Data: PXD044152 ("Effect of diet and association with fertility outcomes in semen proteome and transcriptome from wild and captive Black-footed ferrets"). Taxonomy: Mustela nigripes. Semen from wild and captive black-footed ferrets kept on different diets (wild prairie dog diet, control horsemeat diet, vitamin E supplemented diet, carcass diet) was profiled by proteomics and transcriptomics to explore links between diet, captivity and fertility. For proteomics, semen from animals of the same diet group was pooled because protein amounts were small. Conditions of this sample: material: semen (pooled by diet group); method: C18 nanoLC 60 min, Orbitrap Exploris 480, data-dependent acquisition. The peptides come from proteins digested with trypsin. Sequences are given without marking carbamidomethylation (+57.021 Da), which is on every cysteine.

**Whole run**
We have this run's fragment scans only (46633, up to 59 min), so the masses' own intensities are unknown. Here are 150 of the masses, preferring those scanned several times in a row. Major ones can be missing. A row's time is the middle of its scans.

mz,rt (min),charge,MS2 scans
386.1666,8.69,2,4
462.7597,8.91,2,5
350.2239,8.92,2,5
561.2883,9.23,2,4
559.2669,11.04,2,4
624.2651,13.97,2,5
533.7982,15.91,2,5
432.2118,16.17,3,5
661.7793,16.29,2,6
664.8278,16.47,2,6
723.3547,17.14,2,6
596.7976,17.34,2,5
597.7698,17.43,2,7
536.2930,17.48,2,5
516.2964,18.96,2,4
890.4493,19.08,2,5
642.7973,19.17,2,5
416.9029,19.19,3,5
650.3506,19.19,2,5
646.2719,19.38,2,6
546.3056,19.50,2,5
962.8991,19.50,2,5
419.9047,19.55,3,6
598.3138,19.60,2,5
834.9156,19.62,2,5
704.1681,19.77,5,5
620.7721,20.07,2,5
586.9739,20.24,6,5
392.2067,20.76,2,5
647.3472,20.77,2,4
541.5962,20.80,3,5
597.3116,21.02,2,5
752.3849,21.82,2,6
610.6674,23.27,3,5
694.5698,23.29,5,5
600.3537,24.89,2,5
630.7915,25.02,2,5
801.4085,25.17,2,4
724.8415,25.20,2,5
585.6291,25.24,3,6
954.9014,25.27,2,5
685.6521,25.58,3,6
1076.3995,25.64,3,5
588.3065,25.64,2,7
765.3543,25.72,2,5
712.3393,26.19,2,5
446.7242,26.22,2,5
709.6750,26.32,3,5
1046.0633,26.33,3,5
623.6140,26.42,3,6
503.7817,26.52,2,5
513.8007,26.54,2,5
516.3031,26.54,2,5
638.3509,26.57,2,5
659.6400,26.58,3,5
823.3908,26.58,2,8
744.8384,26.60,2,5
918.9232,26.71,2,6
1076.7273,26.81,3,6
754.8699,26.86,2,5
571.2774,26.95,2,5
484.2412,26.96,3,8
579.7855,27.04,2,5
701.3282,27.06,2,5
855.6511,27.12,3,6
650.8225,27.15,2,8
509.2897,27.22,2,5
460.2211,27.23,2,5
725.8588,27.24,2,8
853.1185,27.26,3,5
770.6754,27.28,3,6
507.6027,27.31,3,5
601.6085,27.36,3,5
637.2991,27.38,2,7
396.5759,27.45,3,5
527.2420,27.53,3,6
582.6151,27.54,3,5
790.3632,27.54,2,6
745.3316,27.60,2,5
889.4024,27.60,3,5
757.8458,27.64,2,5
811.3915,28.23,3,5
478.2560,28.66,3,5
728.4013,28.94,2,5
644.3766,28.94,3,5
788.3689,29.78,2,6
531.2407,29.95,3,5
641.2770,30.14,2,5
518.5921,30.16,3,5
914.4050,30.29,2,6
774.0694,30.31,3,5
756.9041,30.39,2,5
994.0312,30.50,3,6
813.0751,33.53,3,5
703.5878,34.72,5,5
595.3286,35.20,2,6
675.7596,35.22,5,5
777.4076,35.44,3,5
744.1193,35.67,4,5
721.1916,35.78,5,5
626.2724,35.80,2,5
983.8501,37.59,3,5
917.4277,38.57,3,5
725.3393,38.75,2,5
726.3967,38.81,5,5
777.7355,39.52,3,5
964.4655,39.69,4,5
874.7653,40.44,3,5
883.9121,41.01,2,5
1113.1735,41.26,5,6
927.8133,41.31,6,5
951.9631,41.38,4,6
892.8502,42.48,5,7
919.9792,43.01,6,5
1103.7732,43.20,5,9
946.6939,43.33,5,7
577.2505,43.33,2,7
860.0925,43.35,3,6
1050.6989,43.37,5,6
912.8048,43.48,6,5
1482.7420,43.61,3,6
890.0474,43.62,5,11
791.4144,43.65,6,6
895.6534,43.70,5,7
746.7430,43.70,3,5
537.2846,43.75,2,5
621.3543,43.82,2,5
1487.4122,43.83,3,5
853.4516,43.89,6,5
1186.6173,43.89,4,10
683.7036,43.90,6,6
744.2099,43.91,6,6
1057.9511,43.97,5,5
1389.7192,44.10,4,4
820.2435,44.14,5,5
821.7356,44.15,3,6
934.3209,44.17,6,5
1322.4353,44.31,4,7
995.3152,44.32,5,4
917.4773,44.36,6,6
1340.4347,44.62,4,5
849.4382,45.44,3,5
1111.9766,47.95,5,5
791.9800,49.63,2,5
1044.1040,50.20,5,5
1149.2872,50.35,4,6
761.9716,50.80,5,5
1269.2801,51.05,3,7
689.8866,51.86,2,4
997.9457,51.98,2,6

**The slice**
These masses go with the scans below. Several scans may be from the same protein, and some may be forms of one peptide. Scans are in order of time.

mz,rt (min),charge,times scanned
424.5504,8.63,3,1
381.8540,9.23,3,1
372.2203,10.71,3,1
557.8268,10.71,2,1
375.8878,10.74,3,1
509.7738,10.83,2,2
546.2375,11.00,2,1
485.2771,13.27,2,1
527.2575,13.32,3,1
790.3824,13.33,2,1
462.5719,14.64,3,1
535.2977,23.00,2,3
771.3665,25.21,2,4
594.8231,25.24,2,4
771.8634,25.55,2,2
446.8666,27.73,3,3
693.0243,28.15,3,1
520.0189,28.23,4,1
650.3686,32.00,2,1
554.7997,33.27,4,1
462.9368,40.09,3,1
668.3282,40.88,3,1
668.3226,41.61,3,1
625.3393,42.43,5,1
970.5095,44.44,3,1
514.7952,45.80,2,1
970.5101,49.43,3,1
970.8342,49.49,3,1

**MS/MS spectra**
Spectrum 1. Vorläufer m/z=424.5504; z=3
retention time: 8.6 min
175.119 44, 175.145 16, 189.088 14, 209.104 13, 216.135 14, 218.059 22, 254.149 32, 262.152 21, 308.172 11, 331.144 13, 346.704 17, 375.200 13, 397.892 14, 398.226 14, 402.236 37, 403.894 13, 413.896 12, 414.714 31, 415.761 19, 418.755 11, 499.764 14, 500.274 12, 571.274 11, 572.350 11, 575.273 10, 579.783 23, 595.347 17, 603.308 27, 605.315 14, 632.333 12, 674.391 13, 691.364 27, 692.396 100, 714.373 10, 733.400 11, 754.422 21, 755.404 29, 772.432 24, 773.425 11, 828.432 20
Peptide candidates: {"LCGIHAEESKK": "tentative, 60%", "anything else": "tentative, 40%"}
Source protein: Leucine zipper protein 2 (LUZP2, A0A8U0RDN4, Mustela putorius), if the peptide is right
Fragment matches: 308.172 = int. GIH | 331.144 = b3 | 414.714 = y7++ | 499.764 = y9++ | 571.274 = y10-NH3++ | 579.783 = y10++ | 691.364 = y6 | 828.432 = y7

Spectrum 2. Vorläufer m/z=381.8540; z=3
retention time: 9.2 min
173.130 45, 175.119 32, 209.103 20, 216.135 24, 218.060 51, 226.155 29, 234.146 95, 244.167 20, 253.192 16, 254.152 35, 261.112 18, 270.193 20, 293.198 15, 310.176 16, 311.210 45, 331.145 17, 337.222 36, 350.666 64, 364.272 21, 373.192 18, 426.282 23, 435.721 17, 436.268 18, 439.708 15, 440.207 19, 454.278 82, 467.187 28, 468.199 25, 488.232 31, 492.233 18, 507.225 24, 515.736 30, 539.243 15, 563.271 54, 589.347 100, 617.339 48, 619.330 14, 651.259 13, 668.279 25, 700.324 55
Peptide candidates: {"LCGIHAEESK": "confident, 99%"}
Source protein: Leucine zipper protein 2 (LUZP2, A0A8U0RDN4, Mustela putorius)
Fragment matches: 216.135 = y2-H2O | 234.146 = y2 | 331.145 = b3 | 350.666 = y6++ | 435.721 = y8++ | 467.187 = int. HAEE | 492.233 = y4 | 507.225 = y9-NH3++ | 515.736 = y9++ | 563.271 = y5 | 700.324 = y6

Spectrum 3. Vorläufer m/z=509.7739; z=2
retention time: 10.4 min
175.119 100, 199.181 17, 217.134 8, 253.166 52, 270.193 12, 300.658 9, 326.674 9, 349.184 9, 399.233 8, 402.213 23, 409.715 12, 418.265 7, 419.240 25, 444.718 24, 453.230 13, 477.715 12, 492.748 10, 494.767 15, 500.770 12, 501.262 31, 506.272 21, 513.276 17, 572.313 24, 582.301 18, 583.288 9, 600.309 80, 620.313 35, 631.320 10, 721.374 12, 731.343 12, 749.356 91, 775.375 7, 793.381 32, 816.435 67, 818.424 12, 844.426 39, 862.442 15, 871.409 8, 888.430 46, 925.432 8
Peptide candidates: {"LRENSPFR": "confident, 99%"}
Source protein: Odorant-binding protein (LOC101682538, M3XPT6, Mustela putorius)
Fragment matches: 175.119 = y1 | 253.166 = b2-NH3 | 270.193 = b2 | 300.658 = b5++ | 349.184 = b6++ | 399.233 = b3 | 402.213 = y3-NH3 | 419.240 = y3 | 444.718 = y7-NH3++ | 453.230 = y7++ | 500.770 = p-H2O++ | 501.262 = p-NH3++ | 506.272 = y4 | 513.276 = b4 | 572.313 = a5 | 582.301 = b5-H2O | 583.288 = b5-NH3 | 600.309 = b5 | 620.313 = y5 | 731.343 = y6-H2O | 749.356 = y6 | 816.435 = a7 | 844.426 = b7 | 888.430 = y7-NH3

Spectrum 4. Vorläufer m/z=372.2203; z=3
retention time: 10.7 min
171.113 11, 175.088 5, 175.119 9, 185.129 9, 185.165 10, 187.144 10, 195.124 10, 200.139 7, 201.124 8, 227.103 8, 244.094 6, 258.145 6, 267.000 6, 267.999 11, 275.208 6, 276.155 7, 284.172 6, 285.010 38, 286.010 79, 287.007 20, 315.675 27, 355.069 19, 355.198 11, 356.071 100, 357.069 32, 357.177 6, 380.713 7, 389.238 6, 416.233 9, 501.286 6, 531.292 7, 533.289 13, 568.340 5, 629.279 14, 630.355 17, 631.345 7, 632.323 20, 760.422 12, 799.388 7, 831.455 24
Peptide candidates: {"LAVAKNELEK": "confident, 99%"}
Source protein: Leucine zipper protein 2 (LUZP2, A0A8U0RDN4, Mustela putorius)
Fragment matches: 185.129 = b2 | 195.124 = y3++ | 258.145 = y2-H2O | 276.155 = y2 | 355.198 = b7-NH3++ | 357.177 = int. NEL | 380.713 = y6++ | 389.238 = y3 | 416.233 = y7++ | 501.286 = y9++ | 632.323 = y5 | 760.422 = y6 | 831.455 = y7

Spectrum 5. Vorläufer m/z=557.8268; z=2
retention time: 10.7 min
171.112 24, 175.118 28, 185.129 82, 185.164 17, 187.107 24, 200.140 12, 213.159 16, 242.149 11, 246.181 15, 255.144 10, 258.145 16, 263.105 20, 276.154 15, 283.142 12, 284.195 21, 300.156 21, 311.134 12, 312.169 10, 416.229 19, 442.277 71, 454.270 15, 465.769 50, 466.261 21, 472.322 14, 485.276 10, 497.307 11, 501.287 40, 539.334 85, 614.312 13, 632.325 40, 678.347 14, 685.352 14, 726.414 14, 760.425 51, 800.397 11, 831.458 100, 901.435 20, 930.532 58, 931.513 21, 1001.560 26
Same neutral mass as scan 4, in a different charge state and at about the same time. Recurring here: that scan's b2, y2, y5, y6, y7, y7++ and y9++.
Peptide candidates: {"LAVAKNELEK": "confident, 99%"}
Source protein: Leucine zipper protein 2 (LUZP2, A0A8U0RDN4, Mustela putorius)
Fragment matches: 171.112 = int. AV | 185.129 = b2 | 200.140 = int. AK | 242.149 = int. AVA | 258.145 = y2-H2O | 276.154 = y2 | 284.195 = b3 | 416.229 = y7++ | 465.769 = y8++ | 485.276 = int. KNEL | 501.287 = y9++ | 614.312 = y5-H2O | 632.325 = y5 | 726.414 = b7 | 760.425 = y6 | 831.458 = y7 | 930.532 = y8 | 1001.560 = y9

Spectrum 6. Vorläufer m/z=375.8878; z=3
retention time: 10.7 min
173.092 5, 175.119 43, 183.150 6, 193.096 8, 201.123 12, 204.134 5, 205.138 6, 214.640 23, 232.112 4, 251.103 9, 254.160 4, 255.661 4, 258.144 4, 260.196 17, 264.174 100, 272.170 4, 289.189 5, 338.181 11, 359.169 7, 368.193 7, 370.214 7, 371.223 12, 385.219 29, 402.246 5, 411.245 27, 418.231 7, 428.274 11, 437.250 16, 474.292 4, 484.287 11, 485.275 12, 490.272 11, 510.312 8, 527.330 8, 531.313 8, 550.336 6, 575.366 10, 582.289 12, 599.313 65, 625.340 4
Peptide candidates: {"RIDVDVPRR": "confident, 99%"}
Source protein: Odorant-binding protein (LOC101682538, M3XPT6, Mustela putorius)
Fragment matches: 175.119 = y1 | 214.640 = y3++ | 254.160 = int. PR | 255.661 = y4-NH3++ | 264.174 = y4++ | 368.193 = b3-NH3 | 370.214 = p-NH3+++ | 371.223 = y6++ | 385.219 = b3 | 411.245 = y3-NH3 | 428.274 = y3 | 484.287 = b4 | 485.275 = y8++ | 510.312 = y4-NH3 | 582.289 = b5-NH3 | 599.313 = b5 | 625.340 = y5-NH3

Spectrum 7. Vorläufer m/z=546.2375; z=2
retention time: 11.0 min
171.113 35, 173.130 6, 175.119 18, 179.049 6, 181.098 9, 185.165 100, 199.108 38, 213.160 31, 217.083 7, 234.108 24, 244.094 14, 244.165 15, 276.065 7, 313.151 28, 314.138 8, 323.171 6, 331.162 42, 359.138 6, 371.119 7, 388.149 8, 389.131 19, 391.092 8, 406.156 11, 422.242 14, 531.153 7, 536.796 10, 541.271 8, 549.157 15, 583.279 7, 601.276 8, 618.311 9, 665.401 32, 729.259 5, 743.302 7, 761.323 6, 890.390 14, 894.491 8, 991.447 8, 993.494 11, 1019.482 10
Peptide candidates: {"LVGTDDCPTN": "fairly confident, 90%"}
Source protein: Odorant-binding protein (LOC101682538, M3XPT6, Mustela putorius)
Fragment matches: 171.113 = int. PT-CO | 181.098 = int. PT-H2O | 185.165 = a2 | 199.108 = int. PT | 213.160 = b2 | 217.083 = y2-NH3 | 234.108 = y2 | 276.065 = int. DC | 313.151 = y3-H2O | 314.138 = y3-NH3 | 331.162 = y3 | 359.138 = int. CPT | 389.131 = int. GTDD | 391.092 = int. DDC | 583.279 = b6-H2O | 601.276 = b6 | 743.302 = b7-H2O | 761.323 = b7

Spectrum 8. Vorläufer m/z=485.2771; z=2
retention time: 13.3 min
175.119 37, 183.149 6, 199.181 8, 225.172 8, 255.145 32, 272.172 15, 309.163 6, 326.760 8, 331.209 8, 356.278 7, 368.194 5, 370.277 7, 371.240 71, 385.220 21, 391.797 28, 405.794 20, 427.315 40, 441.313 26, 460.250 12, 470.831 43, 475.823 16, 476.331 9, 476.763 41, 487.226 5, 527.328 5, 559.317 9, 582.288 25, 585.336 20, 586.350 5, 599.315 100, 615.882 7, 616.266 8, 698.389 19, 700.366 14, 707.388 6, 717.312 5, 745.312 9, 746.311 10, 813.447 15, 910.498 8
Against scan 6, this peptide measures about 156.10 Da lighter. Shared peaks include scan 6's b3, b5 and y1. Shifted by that mass: scan 6's y3 to 272.172 (y2 here).
Peptide candidates: {"RIDVDVPR": "confident, 99%"}
Source protein: Odorant-binding protein (LOC101682538, M3XPT6, Mustela putorius)
Fragment matches: 175.119 = y1 | 255.145 = y2-NH3 | 272.172 = y2 | 368.194 = b3-NH3 | 371.240 = y3 | 385.220 = b3 | 476.763 = p-NH3++ | 582.288 = b5-NH3 | 585.336 = y5 | 599.315 = b5 | 698.389 = b6 | 700.366 = y6 | 813.447 = y7
Likely interfering peptide: RSENEEFVEVGR [z=3] - 331.209 = y3 | 460.250 = y4 | 487.226 = b4 | 559.317 = y5 | 616.266 = b5 | 745.312 = b6

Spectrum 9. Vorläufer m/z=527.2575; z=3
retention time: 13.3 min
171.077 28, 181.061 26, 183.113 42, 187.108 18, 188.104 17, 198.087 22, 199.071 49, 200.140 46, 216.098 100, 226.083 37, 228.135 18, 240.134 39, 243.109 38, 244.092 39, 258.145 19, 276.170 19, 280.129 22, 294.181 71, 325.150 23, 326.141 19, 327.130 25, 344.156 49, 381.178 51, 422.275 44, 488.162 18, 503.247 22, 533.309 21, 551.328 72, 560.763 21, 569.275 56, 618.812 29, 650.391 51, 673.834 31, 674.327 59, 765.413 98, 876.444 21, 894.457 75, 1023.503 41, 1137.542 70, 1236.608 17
Peptide candidates: {"TNQVNEEDVEKFK": "confident, 99%"}
Source protein: Odorant-binding protein (LOC101682538, M3XPT6, Mustela putorius)
Fragment matches: 188.104 = a2 | 198.087 = b2-H2O | 199.071 = b2-NH3 | 200.140 = int. QV-CO | 216.098 = b2 | 226.083 = int. NE-H2O | 228.135 = int. QV | 240.134 = int. EK-H2O | 243.109 = int. NQ | 244.092 = int. NE | 258.145 = int. EK | 276.170 = y2-H2O | 294.181 = y2 | 326.141 = b3-H2O | 327.130 = b3-NH3 | 344.156 = b3 | 422.275 = y3 | 488.162 = int. NEED | 503.247 = y8-H2O++ | 533.309 = y4-H2O | 560.763 = y9-NH3++ | 569.275 = y9++ | 618.812 = y10++ | 650.391 = y5 | 673.834 = y11-H2O++ | 674.327 = y11-NH3++ | 765.413 = y6 | 876.444 = y7-H2O | 894.457 = y7 | 1023.503 = y8 | 1137.542 = y9 | 1236.608 = y10

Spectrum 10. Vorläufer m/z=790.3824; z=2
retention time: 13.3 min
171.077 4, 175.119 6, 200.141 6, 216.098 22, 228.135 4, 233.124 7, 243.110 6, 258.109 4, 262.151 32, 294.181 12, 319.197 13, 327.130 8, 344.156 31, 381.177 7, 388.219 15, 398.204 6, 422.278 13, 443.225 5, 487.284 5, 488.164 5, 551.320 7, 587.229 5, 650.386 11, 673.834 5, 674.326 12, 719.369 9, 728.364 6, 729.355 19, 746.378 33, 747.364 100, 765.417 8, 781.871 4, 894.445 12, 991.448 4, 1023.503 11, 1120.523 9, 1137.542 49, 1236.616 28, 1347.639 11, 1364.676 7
Same neutral mass as scan 9, at another charge and at about the same time. Recurring here: that scan's y2, y3, y5, y6, y7, y8, y9 and y10.
Peptide candidates: {"TNQVNEEDVEKFK": "confident, 99%"}
Source protein: Odorant-binding protein (LOC101682538, M3XPT6, Mustela putorius)
Fragment matches: 200.141 = int. QV-CO | 216.098 = b2 | 228.135 = int. QV | 243.110 = int. NQ | 294.181 = y2 | 327.130 = b3-NH3 | 344.156 = b3 | 422.278 = y3 | 443.225 = b4 | 488.164 = int. NEED | 551.320 = y4 | 650.386 = y5 | 673.834 = y11-H2O++ | 674.326 = y11-NH3++ | 765.417 = y6 | 781.871 = p-NH3++ | 894.445 = y7 | 1023.503 = y8 | 1120.523 = y9-NH3 | 1137.542 = y9 | 1236.616 = y10 | 1347.639 = y11-NH3 | 1364.676 = y11

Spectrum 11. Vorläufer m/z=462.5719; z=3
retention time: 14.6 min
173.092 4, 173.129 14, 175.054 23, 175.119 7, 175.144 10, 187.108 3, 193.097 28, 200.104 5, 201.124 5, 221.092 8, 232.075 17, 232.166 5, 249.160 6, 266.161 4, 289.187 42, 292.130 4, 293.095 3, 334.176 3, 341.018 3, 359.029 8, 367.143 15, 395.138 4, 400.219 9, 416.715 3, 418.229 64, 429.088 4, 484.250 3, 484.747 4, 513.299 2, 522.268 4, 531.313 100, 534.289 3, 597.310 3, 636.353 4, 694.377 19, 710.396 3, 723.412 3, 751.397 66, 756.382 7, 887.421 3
Peptide candidates: {"TVAQVMPHPSYR": "fairly confident, 90%"}
Source protein: tryptase (PRSS8, A0A8U0NBE0, Mustela putorius)
Fragment matches: 173.129 = a2 | 175.119 = y1 | 201.124 = b2 | 400.219 = b4 | 484.747 = y8-H2O++ | 522.268 = y4 | 756.382 = y6 | 887.421 = y7

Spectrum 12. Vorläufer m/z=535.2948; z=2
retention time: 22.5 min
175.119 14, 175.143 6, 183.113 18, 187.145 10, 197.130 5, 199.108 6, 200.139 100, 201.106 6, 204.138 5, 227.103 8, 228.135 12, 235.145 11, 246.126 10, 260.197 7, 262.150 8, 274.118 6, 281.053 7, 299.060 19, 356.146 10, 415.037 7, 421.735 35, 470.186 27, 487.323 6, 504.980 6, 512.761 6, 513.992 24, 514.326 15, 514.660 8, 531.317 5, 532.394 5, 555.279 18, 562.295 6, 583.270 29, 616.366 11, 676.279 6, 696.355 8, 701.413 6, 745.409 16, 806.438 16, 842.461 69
Peptide candidates: {"NIPEENILK": "fairly confident, 90%"}
Source protein: Odorant-binding protein (LOC101682538, M3XPT6, Mustela putorius)
Fragment matches: 199.108 = int. PE-CO | 200.139 = a2 | 227.103 = int. PE | 228.135 = b2 | 260.197 = y2 | 356.146 = int. PEE | 421.735 = y7++ | 470.186 = int. PEEN | 487.323 = y4 | 555.279 = a5 | 583.270 = b5 | 616.366 = y5 | 696.355 = int. PEENIL | 745.409 = y6 | 842.461 = y7

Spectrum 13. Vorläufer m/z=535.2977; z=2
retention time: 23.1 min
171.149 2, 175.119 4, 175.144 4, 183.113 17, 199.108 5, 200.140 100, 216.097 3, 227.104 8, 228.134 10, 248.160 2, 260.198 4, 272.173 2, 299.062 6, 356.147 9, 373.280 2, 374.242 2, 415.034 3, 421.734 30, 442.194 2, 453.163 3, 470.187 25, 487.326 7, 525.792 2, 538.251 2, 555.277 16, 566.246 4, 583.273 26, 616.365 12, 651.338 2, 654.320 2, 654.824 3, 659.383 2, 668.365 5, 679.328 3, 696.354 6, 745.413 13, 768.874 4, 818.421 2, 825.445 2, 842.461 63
The same precursor as scan 12. Shared peaks include that scan's b2, b5, y2, y4, y5, y6, y7 and y7++.
Peptide candidates: {"NIPEENILK": "confident, 99%"}
Source protein: Odorant-binding protein (LOC101682538, M3XPT6, Mustela putorius)
Fragment matches: 199.108 = int. PE-CO | 200.140 = a2 | 227.104 = int. PE | 228.134 = b2 | 260.198 = y2 | 356.147 = int. PEE | 373.280 = y3 | 421.734 = y7++ | 470.187 = int. PEEN | 487.326 = y4 | 555.277 = a5 | 566.246 = b5-NH3 | 583.273 = b5 | 616.365 = y5 | 696.354 = int. PEENIL | 745.413 = y6 | 825.445 = y7-NH3 | 842.461 = y7

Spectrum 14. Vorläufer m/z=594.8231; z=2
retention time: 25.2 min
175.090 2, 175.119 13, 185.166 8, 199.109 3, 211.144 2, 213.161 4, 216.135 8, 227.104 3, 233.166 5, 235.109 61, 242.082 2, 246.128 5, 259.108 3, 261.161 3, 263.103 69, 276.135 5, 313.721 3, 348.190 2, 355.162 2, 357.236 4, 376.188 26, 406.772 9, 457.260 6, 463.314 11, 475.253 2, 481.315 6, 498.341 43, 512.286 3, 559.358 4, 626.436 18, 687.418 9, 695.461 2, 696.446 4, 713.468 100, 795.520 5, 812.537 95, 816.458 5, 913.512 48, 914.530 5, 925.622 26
Peptide candidates: {"FQPEQTILGR": "confident, 99%"}
Source protein: Leucine zipper protein 2 (LUZP2, A0A8U0RDN4, Mustela putorius)
Fragment matches: 175.119 = y1 | 259.108 = b2-NH3 | 276.135 = b2 | 457.260 = y8++ | 512.286 = y9-H2O++ | 559.358 = y5 | 687.418 = y6 | 816.458 = y7 | 913.512 = y8
Likely interfering peptide: DFIVSKPILR [z=2] - 263.103 = b2 | 376.188 = b3 | 475.253 = b4 | 498.341 = y4 | 626.436 = y5 | 713.468 = y6 | 812.537 = y7 | 925.622 = y8

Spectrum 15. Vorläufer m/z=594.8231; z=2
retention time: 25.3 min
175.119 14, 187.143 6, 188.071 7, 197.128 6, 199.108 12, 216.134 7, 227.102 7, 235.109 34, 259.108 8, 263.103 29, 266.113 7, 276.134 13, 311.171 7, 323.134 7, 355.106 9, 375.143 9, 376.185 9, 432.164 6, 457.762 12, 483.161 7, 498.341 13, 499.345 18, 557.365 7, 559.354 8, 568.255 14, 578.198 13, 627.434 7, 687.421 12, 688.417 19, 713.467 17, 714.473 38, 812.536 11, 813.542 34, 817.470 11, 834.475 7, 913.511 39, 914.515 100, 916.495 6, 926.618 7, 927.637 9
Same precursor as scan 14 and at about the same time. Shared peaks include scan 14's b2, y1, y5, y6 and y8.
Peptide candidates: {"FQPEQTILGR": "fairly confident, 90%"}
Source protein: Leucine zipper protein 2 (LUZP2, A0A8U0RDN4, Mustela putorius)
Fragment matches: 175.119 = y1 | 259.108 = b2-NH3 | 276.134 = b2 | 559.354 = y5 | 687.421 = y6 | 913.511 = y8
Likely interfering peptide: DFIVSKPILR [z=2] - 263.103 = b2 | 376.185 = b3 | 498.341 = y4 | 713.467 = y6 | 812.536 = y7

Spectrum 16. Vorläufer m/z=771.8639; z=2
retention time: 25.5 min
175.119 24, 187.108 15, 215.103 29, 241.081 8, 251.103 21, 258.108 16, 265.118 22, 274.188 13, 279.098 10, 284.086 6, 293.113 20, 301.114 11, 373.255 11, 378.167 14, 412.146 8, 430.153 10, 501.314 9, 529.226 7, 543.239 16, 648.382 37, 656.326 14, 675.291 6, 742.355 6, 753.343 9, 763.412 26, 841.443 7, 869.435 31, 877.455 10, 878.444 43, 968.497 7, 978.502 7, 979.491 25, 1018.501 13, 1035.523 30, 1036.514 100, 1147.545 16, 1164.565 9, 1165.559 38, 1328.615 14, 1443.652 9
Peptide candidates: {"VDYEGTN[+0.9840]DFQVVR": "tentative, 50%", "VDYEGTNDFQVVR with an M+1 precursor": "tentative, 40%"}
Source protein: Odorant-binding protein (LOC101682538, M3XPT6, Mustela putorius)
Fragment matches under the best match: 175.119 = y1 | 187.108 = a2 | 215.103 = b2 | 251.103 = int. DY-CO | 265.118 = int. YE-CO | 274.188 = y2 | 279.098 = int. DY | 293.113 = int. YE | 373.255 = y3 | 378.167 = b3 | 501.314 = y4 | 648.382 = y5 | 763.412 = y6 | 878.444 = y7 | 979.491 = y8 | 1018.501 = y9-H2O | 1036.514 = y9 | 1147.545 = y10-H2O | 1165.559 = y10 | 1328.615 = y11 | 1443.652 = y12

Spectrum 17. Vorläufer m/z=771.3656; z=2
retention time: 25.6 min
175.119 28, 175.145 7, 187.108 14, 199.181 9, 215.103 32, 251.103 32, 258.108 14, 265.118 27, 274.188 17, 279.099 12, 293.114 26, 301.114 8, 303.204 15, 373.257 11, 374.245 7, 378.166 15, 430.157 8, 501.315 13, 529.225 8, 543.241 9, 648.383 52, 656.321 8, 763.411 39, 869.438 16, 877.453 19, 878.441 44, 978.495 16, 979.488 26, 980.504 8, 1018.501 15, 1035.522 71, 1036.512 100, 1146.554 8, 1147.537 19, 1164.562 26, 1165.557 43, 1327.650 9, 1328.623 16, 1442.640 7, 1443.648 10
Peptide candidates: {"VDYEGTNDFQVVR": "confident, 99%"}
Source protein: Odorant-binding protein (LOC101682538, M3XPT6, Mustela putorius)
Fragment matches: 175.119 = y1 | 187.108 = a2 | 215.103 = b2 | 251.103 = int. DY-CO | 265.118 = int. YE-CO | 274.188 = y2 | 279.099 = int. DY | 293.114 = int. YE | 373.257 = y3 | 378.166 = b3 | 501.315 = y4 | 648.383 = y5 | 763.411 = y6 | 877.453 = y7 | 978.495 = y8 | 1018.501 = y9-NH3 | 1035.522 = y9 | 1146.554 = y10-H2O | 1147.537 = y10-NH3 | 1164.562 = y10

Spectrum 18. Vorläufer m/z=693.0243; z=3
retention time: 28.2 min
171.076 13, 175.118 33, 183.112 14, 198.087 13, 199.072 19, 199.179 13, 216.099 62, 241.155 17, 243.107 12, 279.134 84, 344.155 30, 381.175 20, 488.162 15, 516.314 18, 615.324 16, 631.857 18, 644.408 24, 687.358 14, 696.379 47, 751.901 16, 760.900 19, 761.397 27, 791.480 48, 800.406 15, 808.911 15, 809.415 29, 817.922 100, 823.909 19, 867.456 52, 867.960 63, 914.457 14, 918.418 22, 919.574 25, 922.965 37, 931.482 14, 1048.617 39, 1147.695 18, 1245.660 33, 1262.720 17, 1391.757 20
Compared with scan 9, the neutral mass is about 497.30 Da heavier. Recurring here: scan 9's b2 and b3. Moved by the same mass: scan 9's y2 to 791.480 (y6 here), y3 to 919.574 (y7 here), y5 to 1147.695 (y9 here), y6 to 1262.720 (y10 here), y7 to 1391.757 (y11 here).
Peptide candidates: {"TNQVNEEDVEKFKELVR": "confident, 99%"}
Source protein: Odorant-binding protein (LOC101682538, M3XPT6, Mustela putorius)
Fragment matches: 175.118 = y1 | 198.087 = b2-H2O | 199.072 = b2-NH3 | 216.099 = b2 | 243.107 = int. NQ | 344.155 = b3 | 488.162 = int. NEED | 516.314 = y4 | 631.857 = y10++ | 644.408 = y5 | 696.379 = y11++ | 751.901 = y12-H2O++ | 760.900 = y12++ | 761.397 = y12++ M+1 | 791.480 = y6 | 808.911 = y13-H2O++ | 809.415 = y13-NH3++ | 817.922 = y13++ | 867.456 = y14++ | 867.960 = y14++ M+1 | 919.574 = y7 | 922.965 = y15-NH3++ | 931.482 = y15++ | 1048.617 = y8 | 1147.695 = y9 | 1262.720 = y10 | 1391.757 = y11

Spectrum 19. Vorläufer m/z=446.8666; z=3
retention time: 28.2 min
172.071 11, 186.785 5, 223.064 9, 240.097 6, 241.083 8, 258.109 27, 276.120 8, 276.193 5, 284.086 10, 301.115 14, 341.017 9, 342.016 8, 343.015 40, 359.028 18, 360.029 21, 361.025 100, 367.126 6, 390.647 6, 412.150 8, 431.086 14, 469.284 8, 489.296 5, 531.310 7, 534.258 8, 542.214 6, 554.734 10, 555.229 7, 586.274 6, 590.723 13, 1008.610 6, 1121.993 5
Peptide candidates: no confident match

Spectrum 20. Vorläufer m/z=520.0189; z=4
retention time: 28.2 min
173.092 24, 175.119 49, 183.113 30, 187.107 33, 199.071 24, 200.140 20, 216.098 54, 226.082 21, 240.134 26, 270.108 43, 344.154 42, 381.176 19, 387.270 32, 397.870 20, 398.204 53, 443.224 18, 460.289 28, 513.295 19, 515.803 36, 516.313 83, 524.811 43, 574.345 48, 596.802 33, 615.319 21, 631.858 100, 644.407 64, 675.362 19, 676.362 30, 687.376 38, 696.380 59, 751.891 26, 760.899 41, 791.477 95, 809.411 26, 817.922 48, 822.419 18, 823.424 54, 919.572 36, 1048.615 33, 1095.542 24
The same neutral mass as scan 18, at another charge and at about the same time. Recurring here: that scan's y5, y6, y7, y8, y10++, y11++, y12++ and y13++.
Peptide candidates: {"TNQVNEEDVEKFKELVR": "confident, 99%"}
Source protein: Odorant-binding protein (LOC101682538, M3XPT6, Mustela putorius)
Fragment matches: 175.119 = y1 | 199.071 = b2-NH3 | 216.098 = b2 | 344.154 = b3 | 387.270 = y3 | 443.224 = b4 | 460.289 = y7++ | 515.803 = y8-H2O++ | 516.313 = y4 | 524.811 = y8++ | 574.345 = y9++ | 631.858 = y10++ | 644.407 = y5 | 687.376 = y11-H2O++ | 696.380 = y11++ | 751.891 = y12-H2O++ | 760.899 = y12++ | 791.477 = y6 | 809.411 = y13-NH3++ | 817.922 = y13++ | 919.572 = y7 | 1048.615 = y8

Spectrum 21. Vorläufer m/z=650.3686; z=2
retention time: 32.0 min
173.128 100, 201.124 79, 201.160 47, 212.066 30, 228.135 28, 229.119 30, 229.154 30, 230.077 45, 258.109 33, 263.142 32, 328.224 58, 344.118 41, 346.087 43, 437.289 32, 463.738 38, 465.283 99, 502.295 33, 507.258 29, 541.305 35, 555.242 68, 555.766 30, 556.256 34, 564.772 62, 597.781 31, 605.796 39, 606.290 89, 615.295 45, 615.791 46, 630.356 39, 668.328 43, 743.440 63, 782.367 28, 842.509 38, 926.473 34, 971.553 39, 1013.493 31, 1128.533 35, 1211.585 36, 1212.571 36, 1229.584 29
Peptide candidates: {"SLQEVLQNQLK": "confident, 99%"}
Source protein: Leucine zipper protein 2 (LUZP2, A0A8U0RDN4, Mustela putorius)
Fragment matches: 173.128 = a2 | 201.124 = b2 | 502.295 = y4 | 541.305 = y9-H2O++ | 630.356 = y5 | 743.440 = y6 | 842.509 = y7 | 971.553 = y8

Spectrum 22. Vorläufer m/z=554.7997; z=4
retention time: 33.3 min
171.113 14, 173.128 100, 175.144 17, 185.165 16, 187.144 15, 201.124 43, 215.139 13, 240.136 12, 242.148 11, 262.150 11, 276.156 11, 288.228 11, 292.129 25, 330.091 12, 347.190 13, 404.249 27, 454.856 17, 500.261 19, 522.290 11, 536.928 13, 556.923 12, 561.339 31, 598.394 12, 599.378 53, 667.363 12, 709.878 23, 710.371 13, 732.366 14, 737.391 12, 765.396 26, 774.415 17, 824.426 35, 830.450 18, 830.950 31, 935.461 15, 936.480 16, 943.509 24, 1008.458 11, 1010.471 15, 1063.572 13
Peptide candidates: {"SLQEVLQNQLKETTEKAEK": "fairly confident, 90%"}
Source protein: Leucine zipper protein 2 (LUZP2, A0A8U0RDN4, Mustela putorius)
Fragment matches: 173.128 = a2 | 201.124 = b2 | 276.156 = y2 | 347.190 = y3 | 709.878 = y12++ | 765.396 = y13-NH3++ | 830.450 = y14++ | 830.950 = y14++ M+1 | 935.461 = y8 | 1063.572 = y9

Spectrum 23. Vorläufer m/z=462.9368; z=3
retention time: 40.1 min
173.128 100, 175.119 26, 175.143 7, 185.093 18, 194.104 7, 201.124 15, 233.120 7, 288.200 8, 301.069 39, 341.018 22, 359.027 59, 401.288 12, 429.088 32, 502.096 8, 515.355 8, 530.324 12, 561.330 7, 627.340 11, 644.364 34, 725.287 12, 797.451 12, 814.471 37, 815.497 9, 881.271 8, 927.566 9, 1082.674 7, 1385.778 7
Peptide candidates: {"SITGTIGLNELIR": "confident, 99%"}
Source protein: Odorant-binding protein (LOC101682538, M3XPT6, Mustela putorius)
Fragment matches: 173.128 = a2 | 175.119 = y1 | 201.124 = b2 | 288.200 = y2 | 401.288 = y3 | 530.324 = y4 | 627.340 = y5-NH3 | 644.364 = y5 | 797.451 = y7-NH3 | 814.471 = y7 | 927.566 = y8

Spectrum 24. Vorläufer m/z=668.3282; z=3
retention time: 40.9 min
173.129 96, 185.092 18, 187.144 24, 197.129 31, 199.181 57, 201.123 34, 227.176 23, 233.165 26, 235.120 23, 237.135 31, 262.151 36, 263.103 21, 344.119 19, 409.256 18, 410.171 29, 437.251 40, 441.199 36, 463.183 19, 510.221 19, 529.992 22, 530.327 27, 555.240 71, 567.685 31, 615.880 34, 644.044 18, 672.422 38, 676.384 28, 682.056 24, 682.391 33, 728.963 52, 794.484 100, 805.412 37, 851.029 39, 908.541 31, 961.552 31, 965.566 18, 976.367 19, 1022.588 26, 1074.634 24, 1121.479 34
Peptide candidates: no confident match

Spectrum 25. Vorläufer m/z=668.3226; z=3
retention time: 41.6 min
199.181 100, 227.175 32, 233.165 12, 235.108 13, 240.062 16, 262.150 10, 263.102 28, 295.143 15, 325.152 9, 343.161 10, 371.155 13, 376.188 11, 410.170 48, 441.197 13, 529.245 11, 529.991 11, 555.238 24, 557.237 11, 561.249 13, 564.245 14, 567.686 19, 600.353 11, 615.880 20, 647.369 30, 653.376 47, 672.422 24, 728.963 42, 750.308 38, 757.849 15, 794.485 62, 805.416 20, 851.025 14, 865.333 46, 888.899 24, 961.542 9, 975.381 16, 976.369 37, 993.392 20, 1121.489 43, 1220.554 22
Peptide candidates: {"ILFDFFVKQN[+0.9840]GECQEK": "confident, 99%"}
Source protein: Odorant-binding protein (LOC101682538, M3XPT6, Mustela putorius)
Fragment matches: 199.181 = a2 | 227.175 = b2 | 235.108 = int. FD-CO | 263.102 = int. FD | 295.143 = int. FF | 376.188 = int. LFD | 410.170 = int. FDF | 557.237 = int. FDFF | 561.249 = y9++ | 564.245 = y4 | 750.308 = y6 | 757.849 = y12++ | 865.333 = y7 | 888.899 = y14++ | 975.381 = y8-H2O | 976.369 = y8-NH3 | 993.392 = y8 | 1121.489 = y9 | 1220.554 = y10

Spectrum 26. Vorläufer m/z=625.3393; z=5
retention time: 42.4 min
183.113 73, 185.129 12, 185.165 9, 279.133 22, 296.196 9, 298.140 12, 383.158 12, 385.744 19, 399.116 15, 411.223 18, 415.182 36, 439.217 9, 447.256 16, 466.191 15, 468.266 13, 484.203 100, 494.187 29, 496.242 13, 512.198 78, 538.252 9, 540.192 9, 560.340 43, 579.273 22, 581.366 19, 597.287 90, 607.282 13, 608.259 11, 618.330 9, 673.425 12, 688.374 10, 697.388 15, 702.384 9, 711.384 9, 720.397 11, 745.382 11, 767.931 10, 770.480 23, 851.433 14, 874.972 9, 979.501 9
Peptide candidates: {"IAIEHLDKISDSVLVDMKDTEPLIQTAK": "fairly confident, 90%"}
Source protein: T-complex protein 1 subunit epsilon (CCT5, A0A8U0SZD2, Mustela putorius)
Fragment matches: 185.129 = b2 | 385.744 = y7++ | 447.256 = y4 | 560.340 = y5 | 618.330 = b11++ | 673.425 = y6 | 702.384 = b13-H2O++ | 711.384 = b13++ | 745.382 = y13++ | 767.931 = b14++ | 770.480 = y7 | 874.972 = b16++

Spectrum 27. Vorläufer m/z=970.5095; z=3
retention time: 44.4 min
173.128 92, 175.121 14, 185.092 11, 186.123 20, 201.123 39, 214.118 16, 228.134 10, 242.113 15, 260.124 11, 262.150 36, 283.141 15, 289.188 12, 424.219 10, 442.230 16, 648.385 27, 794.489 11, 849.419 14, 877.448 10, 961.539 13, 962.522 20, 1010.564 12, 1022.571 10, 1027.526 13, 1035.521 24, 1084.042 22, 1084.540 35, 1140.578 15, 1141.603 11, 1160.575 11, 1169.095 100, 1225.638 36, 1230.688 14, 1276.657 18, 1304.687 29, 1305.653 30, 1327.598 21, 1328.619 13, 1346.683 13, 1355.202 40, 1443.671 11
Relative to scan 17, the neutral mass is about 1367.79 Da heavier. Recurring here: that scan's y1, y5, y7 and y9.
Peptide candidates: {"SITGTIGLNELIRVDYEGTNDFQVVR": "fairly confident, 90%"}
Source protein: Odorant-binding protein (LOC101682538, M3XPT6, Mustela putorius)
Fragment matches: 173.128 = a2 | 175.121 = y1 | 201.123 = b2 | 228.134 = int. LN | 242.113 = int. TGT-H2O | 260.124 = int. TGT | 442.230 = b5-H2O | 648.385 = y5 | 849.419 = y14++ | 877.448 = y7 | 1035.521 = y9 | 1084.042 = y18++ | 1084.540 = y18++ M+1 | 1140.578 = y19++ | 1160.575 = y20-NH3++ | 1169.095 = y20++ | 1225.638 = y21++ | 1304.687 = y23++ | 1346.683 = y24-NH3++ | 1355.202 = y24++

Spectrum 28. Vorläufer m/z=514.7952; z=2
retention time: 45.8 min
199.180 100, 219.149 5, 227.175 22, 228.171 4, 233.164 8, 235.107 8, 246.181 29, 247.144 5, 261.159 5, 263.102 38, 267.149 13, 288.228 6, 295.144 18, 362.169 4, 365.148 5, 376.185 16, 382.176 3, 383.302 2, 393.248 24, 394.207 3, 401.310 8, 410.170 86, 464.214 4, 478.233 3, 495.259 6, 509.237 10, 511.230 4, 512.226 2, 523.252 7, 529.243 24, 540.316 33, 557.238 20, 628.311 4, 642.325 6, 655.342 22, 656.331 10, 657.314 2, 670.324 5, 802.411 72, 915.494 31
Peptide candidates: {"ILFDFFVK": "confident, 99%"}
Source protein: Odorant-binding protein (LOC101682538, M3XPT6, Mustela putorius)
Fragment matches: 199.180 = a2 | 219.149 = int. FV-CO | 227.175 = b2 | 228.171 = y2-H2O | 233.164 = int. LF-CO | 235.107 = int. FD-CO | 246.181 = y2 | 247.144 = int. FV | 261.159 = int. LF | 263.102 = int. FD | 267.149 = int. FF-CO | 295.144 = int. FF | 376.185 = int. LFD | 393.248 = y3 | 410.170 = int. FDF | 509.237 = int. DFFV | 523.252 = int. LFDF | 540.316 = y4 | 557.238 = int. FDFF | 655.342 = y5 | 802.411 = y6 | 915.494 = y7

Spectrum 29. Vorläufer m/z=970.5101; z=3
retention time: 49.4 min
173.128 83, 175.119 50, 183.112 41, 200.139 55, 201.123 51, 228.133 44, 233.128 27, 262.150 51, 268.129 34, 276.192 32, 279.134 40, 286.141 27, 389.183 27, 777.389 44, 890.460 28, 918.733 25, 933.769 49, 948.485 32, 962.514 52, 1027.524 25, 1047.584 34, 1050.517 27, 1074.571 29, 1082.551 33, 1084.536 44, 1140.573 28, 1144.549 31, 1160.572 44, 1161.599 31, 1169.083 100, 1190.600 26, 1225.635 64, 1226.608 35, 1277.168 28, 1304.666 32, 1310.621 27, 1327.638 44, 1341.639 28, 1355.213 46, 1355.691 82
Same precursor as scan 27, but 5 min later. Shared peaks include scan 27's b2, y1, y19++, y20++, y21++, y23++ and y24++.
Peptide candidates: {"SITGTIGLNELIRVDYEGTNDFQVVR": "fairly confident, 90%"}
Source protein: Odorant-binding protein (LOC101682538, M3XPT6, Mustela putorius)
Fragment matches: 173.128 = a2 | 175.119 = y1 | 183.112 = b2-H2O | 200.139 = int. LN-CO | 201.123 = b2 | 228.133 = int. LN | 962.514 = y16++ | 1140.573 = y19++ | 1160.572 = y20-NH3++ | 1169.083 = y20++ | 1225.635 = y21++ | 1304.666 = y23++ | 1310.621 = y11-NH3 | 1327.638 = y11 | 1355.213 = y24++

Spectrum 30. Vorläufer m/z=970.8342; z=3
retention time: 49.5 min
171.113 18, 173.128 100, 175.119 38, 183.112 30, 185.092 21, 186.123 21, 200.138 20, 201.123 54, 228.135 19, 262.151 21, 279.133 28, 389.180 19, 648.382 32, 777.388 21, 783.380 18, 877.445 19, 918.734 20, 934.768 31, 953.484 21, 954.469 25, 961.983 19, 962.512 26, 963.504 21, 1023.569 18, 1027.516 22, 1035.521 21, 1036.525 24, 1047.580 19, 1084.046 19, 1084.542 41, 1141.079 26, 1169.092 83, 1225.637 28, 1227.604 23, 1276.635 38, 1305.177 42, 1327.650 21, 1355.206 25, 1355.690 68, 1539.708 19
Peptide candidates: unidentified

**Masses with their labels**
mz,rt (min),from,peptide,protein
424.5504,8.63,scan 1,LCGIHAEESKK (uncertain),"LUZP2, if the peptide is right"
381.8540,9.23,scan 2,LCGIHAEESK,LUZP2
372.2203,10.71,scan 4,LAVAKNELEK,LUZP2
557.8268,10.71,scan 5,LAVAKNELEK,LUZP2
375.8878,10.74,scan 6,RIDVDVPRR,Odorant-binding protein (M3XPT6)
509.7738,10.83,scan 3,LRENSPFR,Odorant-binding protein (M3XPT6)
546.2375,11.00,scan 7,LVGTDDCPTN,Odorant-binding protein (M3XPT6)
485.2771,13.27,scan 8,RIDVDVPR,Odorant-binding protein (M3XPT6)
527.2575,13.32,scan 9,TNQVNEEDVEKFK,Odorant-binding protein (M3XPT6)
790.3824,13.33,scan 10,TNQVNEEDVEKFK,Odorant-binding protein (M3XPT6)
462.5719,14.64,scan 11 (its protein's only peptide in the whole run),TVAQVMPHPSYR,PRSS8 (rests on one peptide)
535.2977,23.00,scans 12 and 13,NIPEENILK,Odorant-binding protein (M3XPT6)
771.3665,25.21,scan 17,VDYEGTNDFQVVR,Odorant-binding protein (M3XPT6)
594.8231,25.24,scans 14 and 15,FQPEQTILGR,LUZP2
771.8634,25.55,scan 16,VDYEGTN[+0.9840]DFQVVR (uncertain),Odorant-binding protein (M3XPT6)
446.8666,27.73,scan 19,not assigned,-
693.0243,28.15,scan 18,TNQVNEEDVEKFKELVR,Odorant-binding protein (M3XPT6)
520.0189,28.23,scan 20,TNQVNEEDVEKFKELVR,Odorant-binding protein (M3XPT6)
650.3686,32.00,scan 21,SLQEVLQNQLK,LUZP2
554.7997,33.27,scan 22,SLQEVLQNQLKETTEKAEK,LUZP2
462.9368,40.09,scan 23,SITGTIGLNELIR,Odorant-binding protein (M3XPT6)
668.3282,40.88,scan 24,not assigned,-
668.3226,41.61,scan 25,ILFDFFVKQN[+0.9840]GECQEK,Odorant-binding protein (M3XPT6)
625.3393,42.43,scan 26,IAIEHLDKISDSVLVDMKDTEPLIQTAK,CCT5
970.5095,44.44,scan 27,SITGTIGLNELIRVDYEGTNDFQVVR,Odorant-binding protein (M3XPT6)
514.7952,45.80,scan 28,ILFDFFVK,Odorant-binding protein (M3XPT6)
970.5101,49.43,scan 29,SITGTIGLNELIRVDYEGTNDFQVVR,Odorant-binding protein (M3XPT6)
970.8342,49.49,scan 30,not assigned,-

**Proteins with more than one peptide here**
- Scans 2, 4, 5, 14, 15, 21 and 22: 5 peptides of Leucine zipper protein 2 (LUZP2, A0A8U0RDN4, Mustela putorius). These scans cover residues 3-21, 60-69, 99-108 and 168-177 of its 263 residues. Scan 1 may belong here too.
- Scans 3, 6, 7, 8, 9, 10, 12, 13, 16, 17, 18, 20, 23, 25, 27, 28 and 29: 12 peptides of Odorant-binding protein (LOC101682538, M3XPT6, Mustela putorius). These scans cover residues 44-51, 56-64, 66-107, 136-152 and 155-173 of its 173 residues.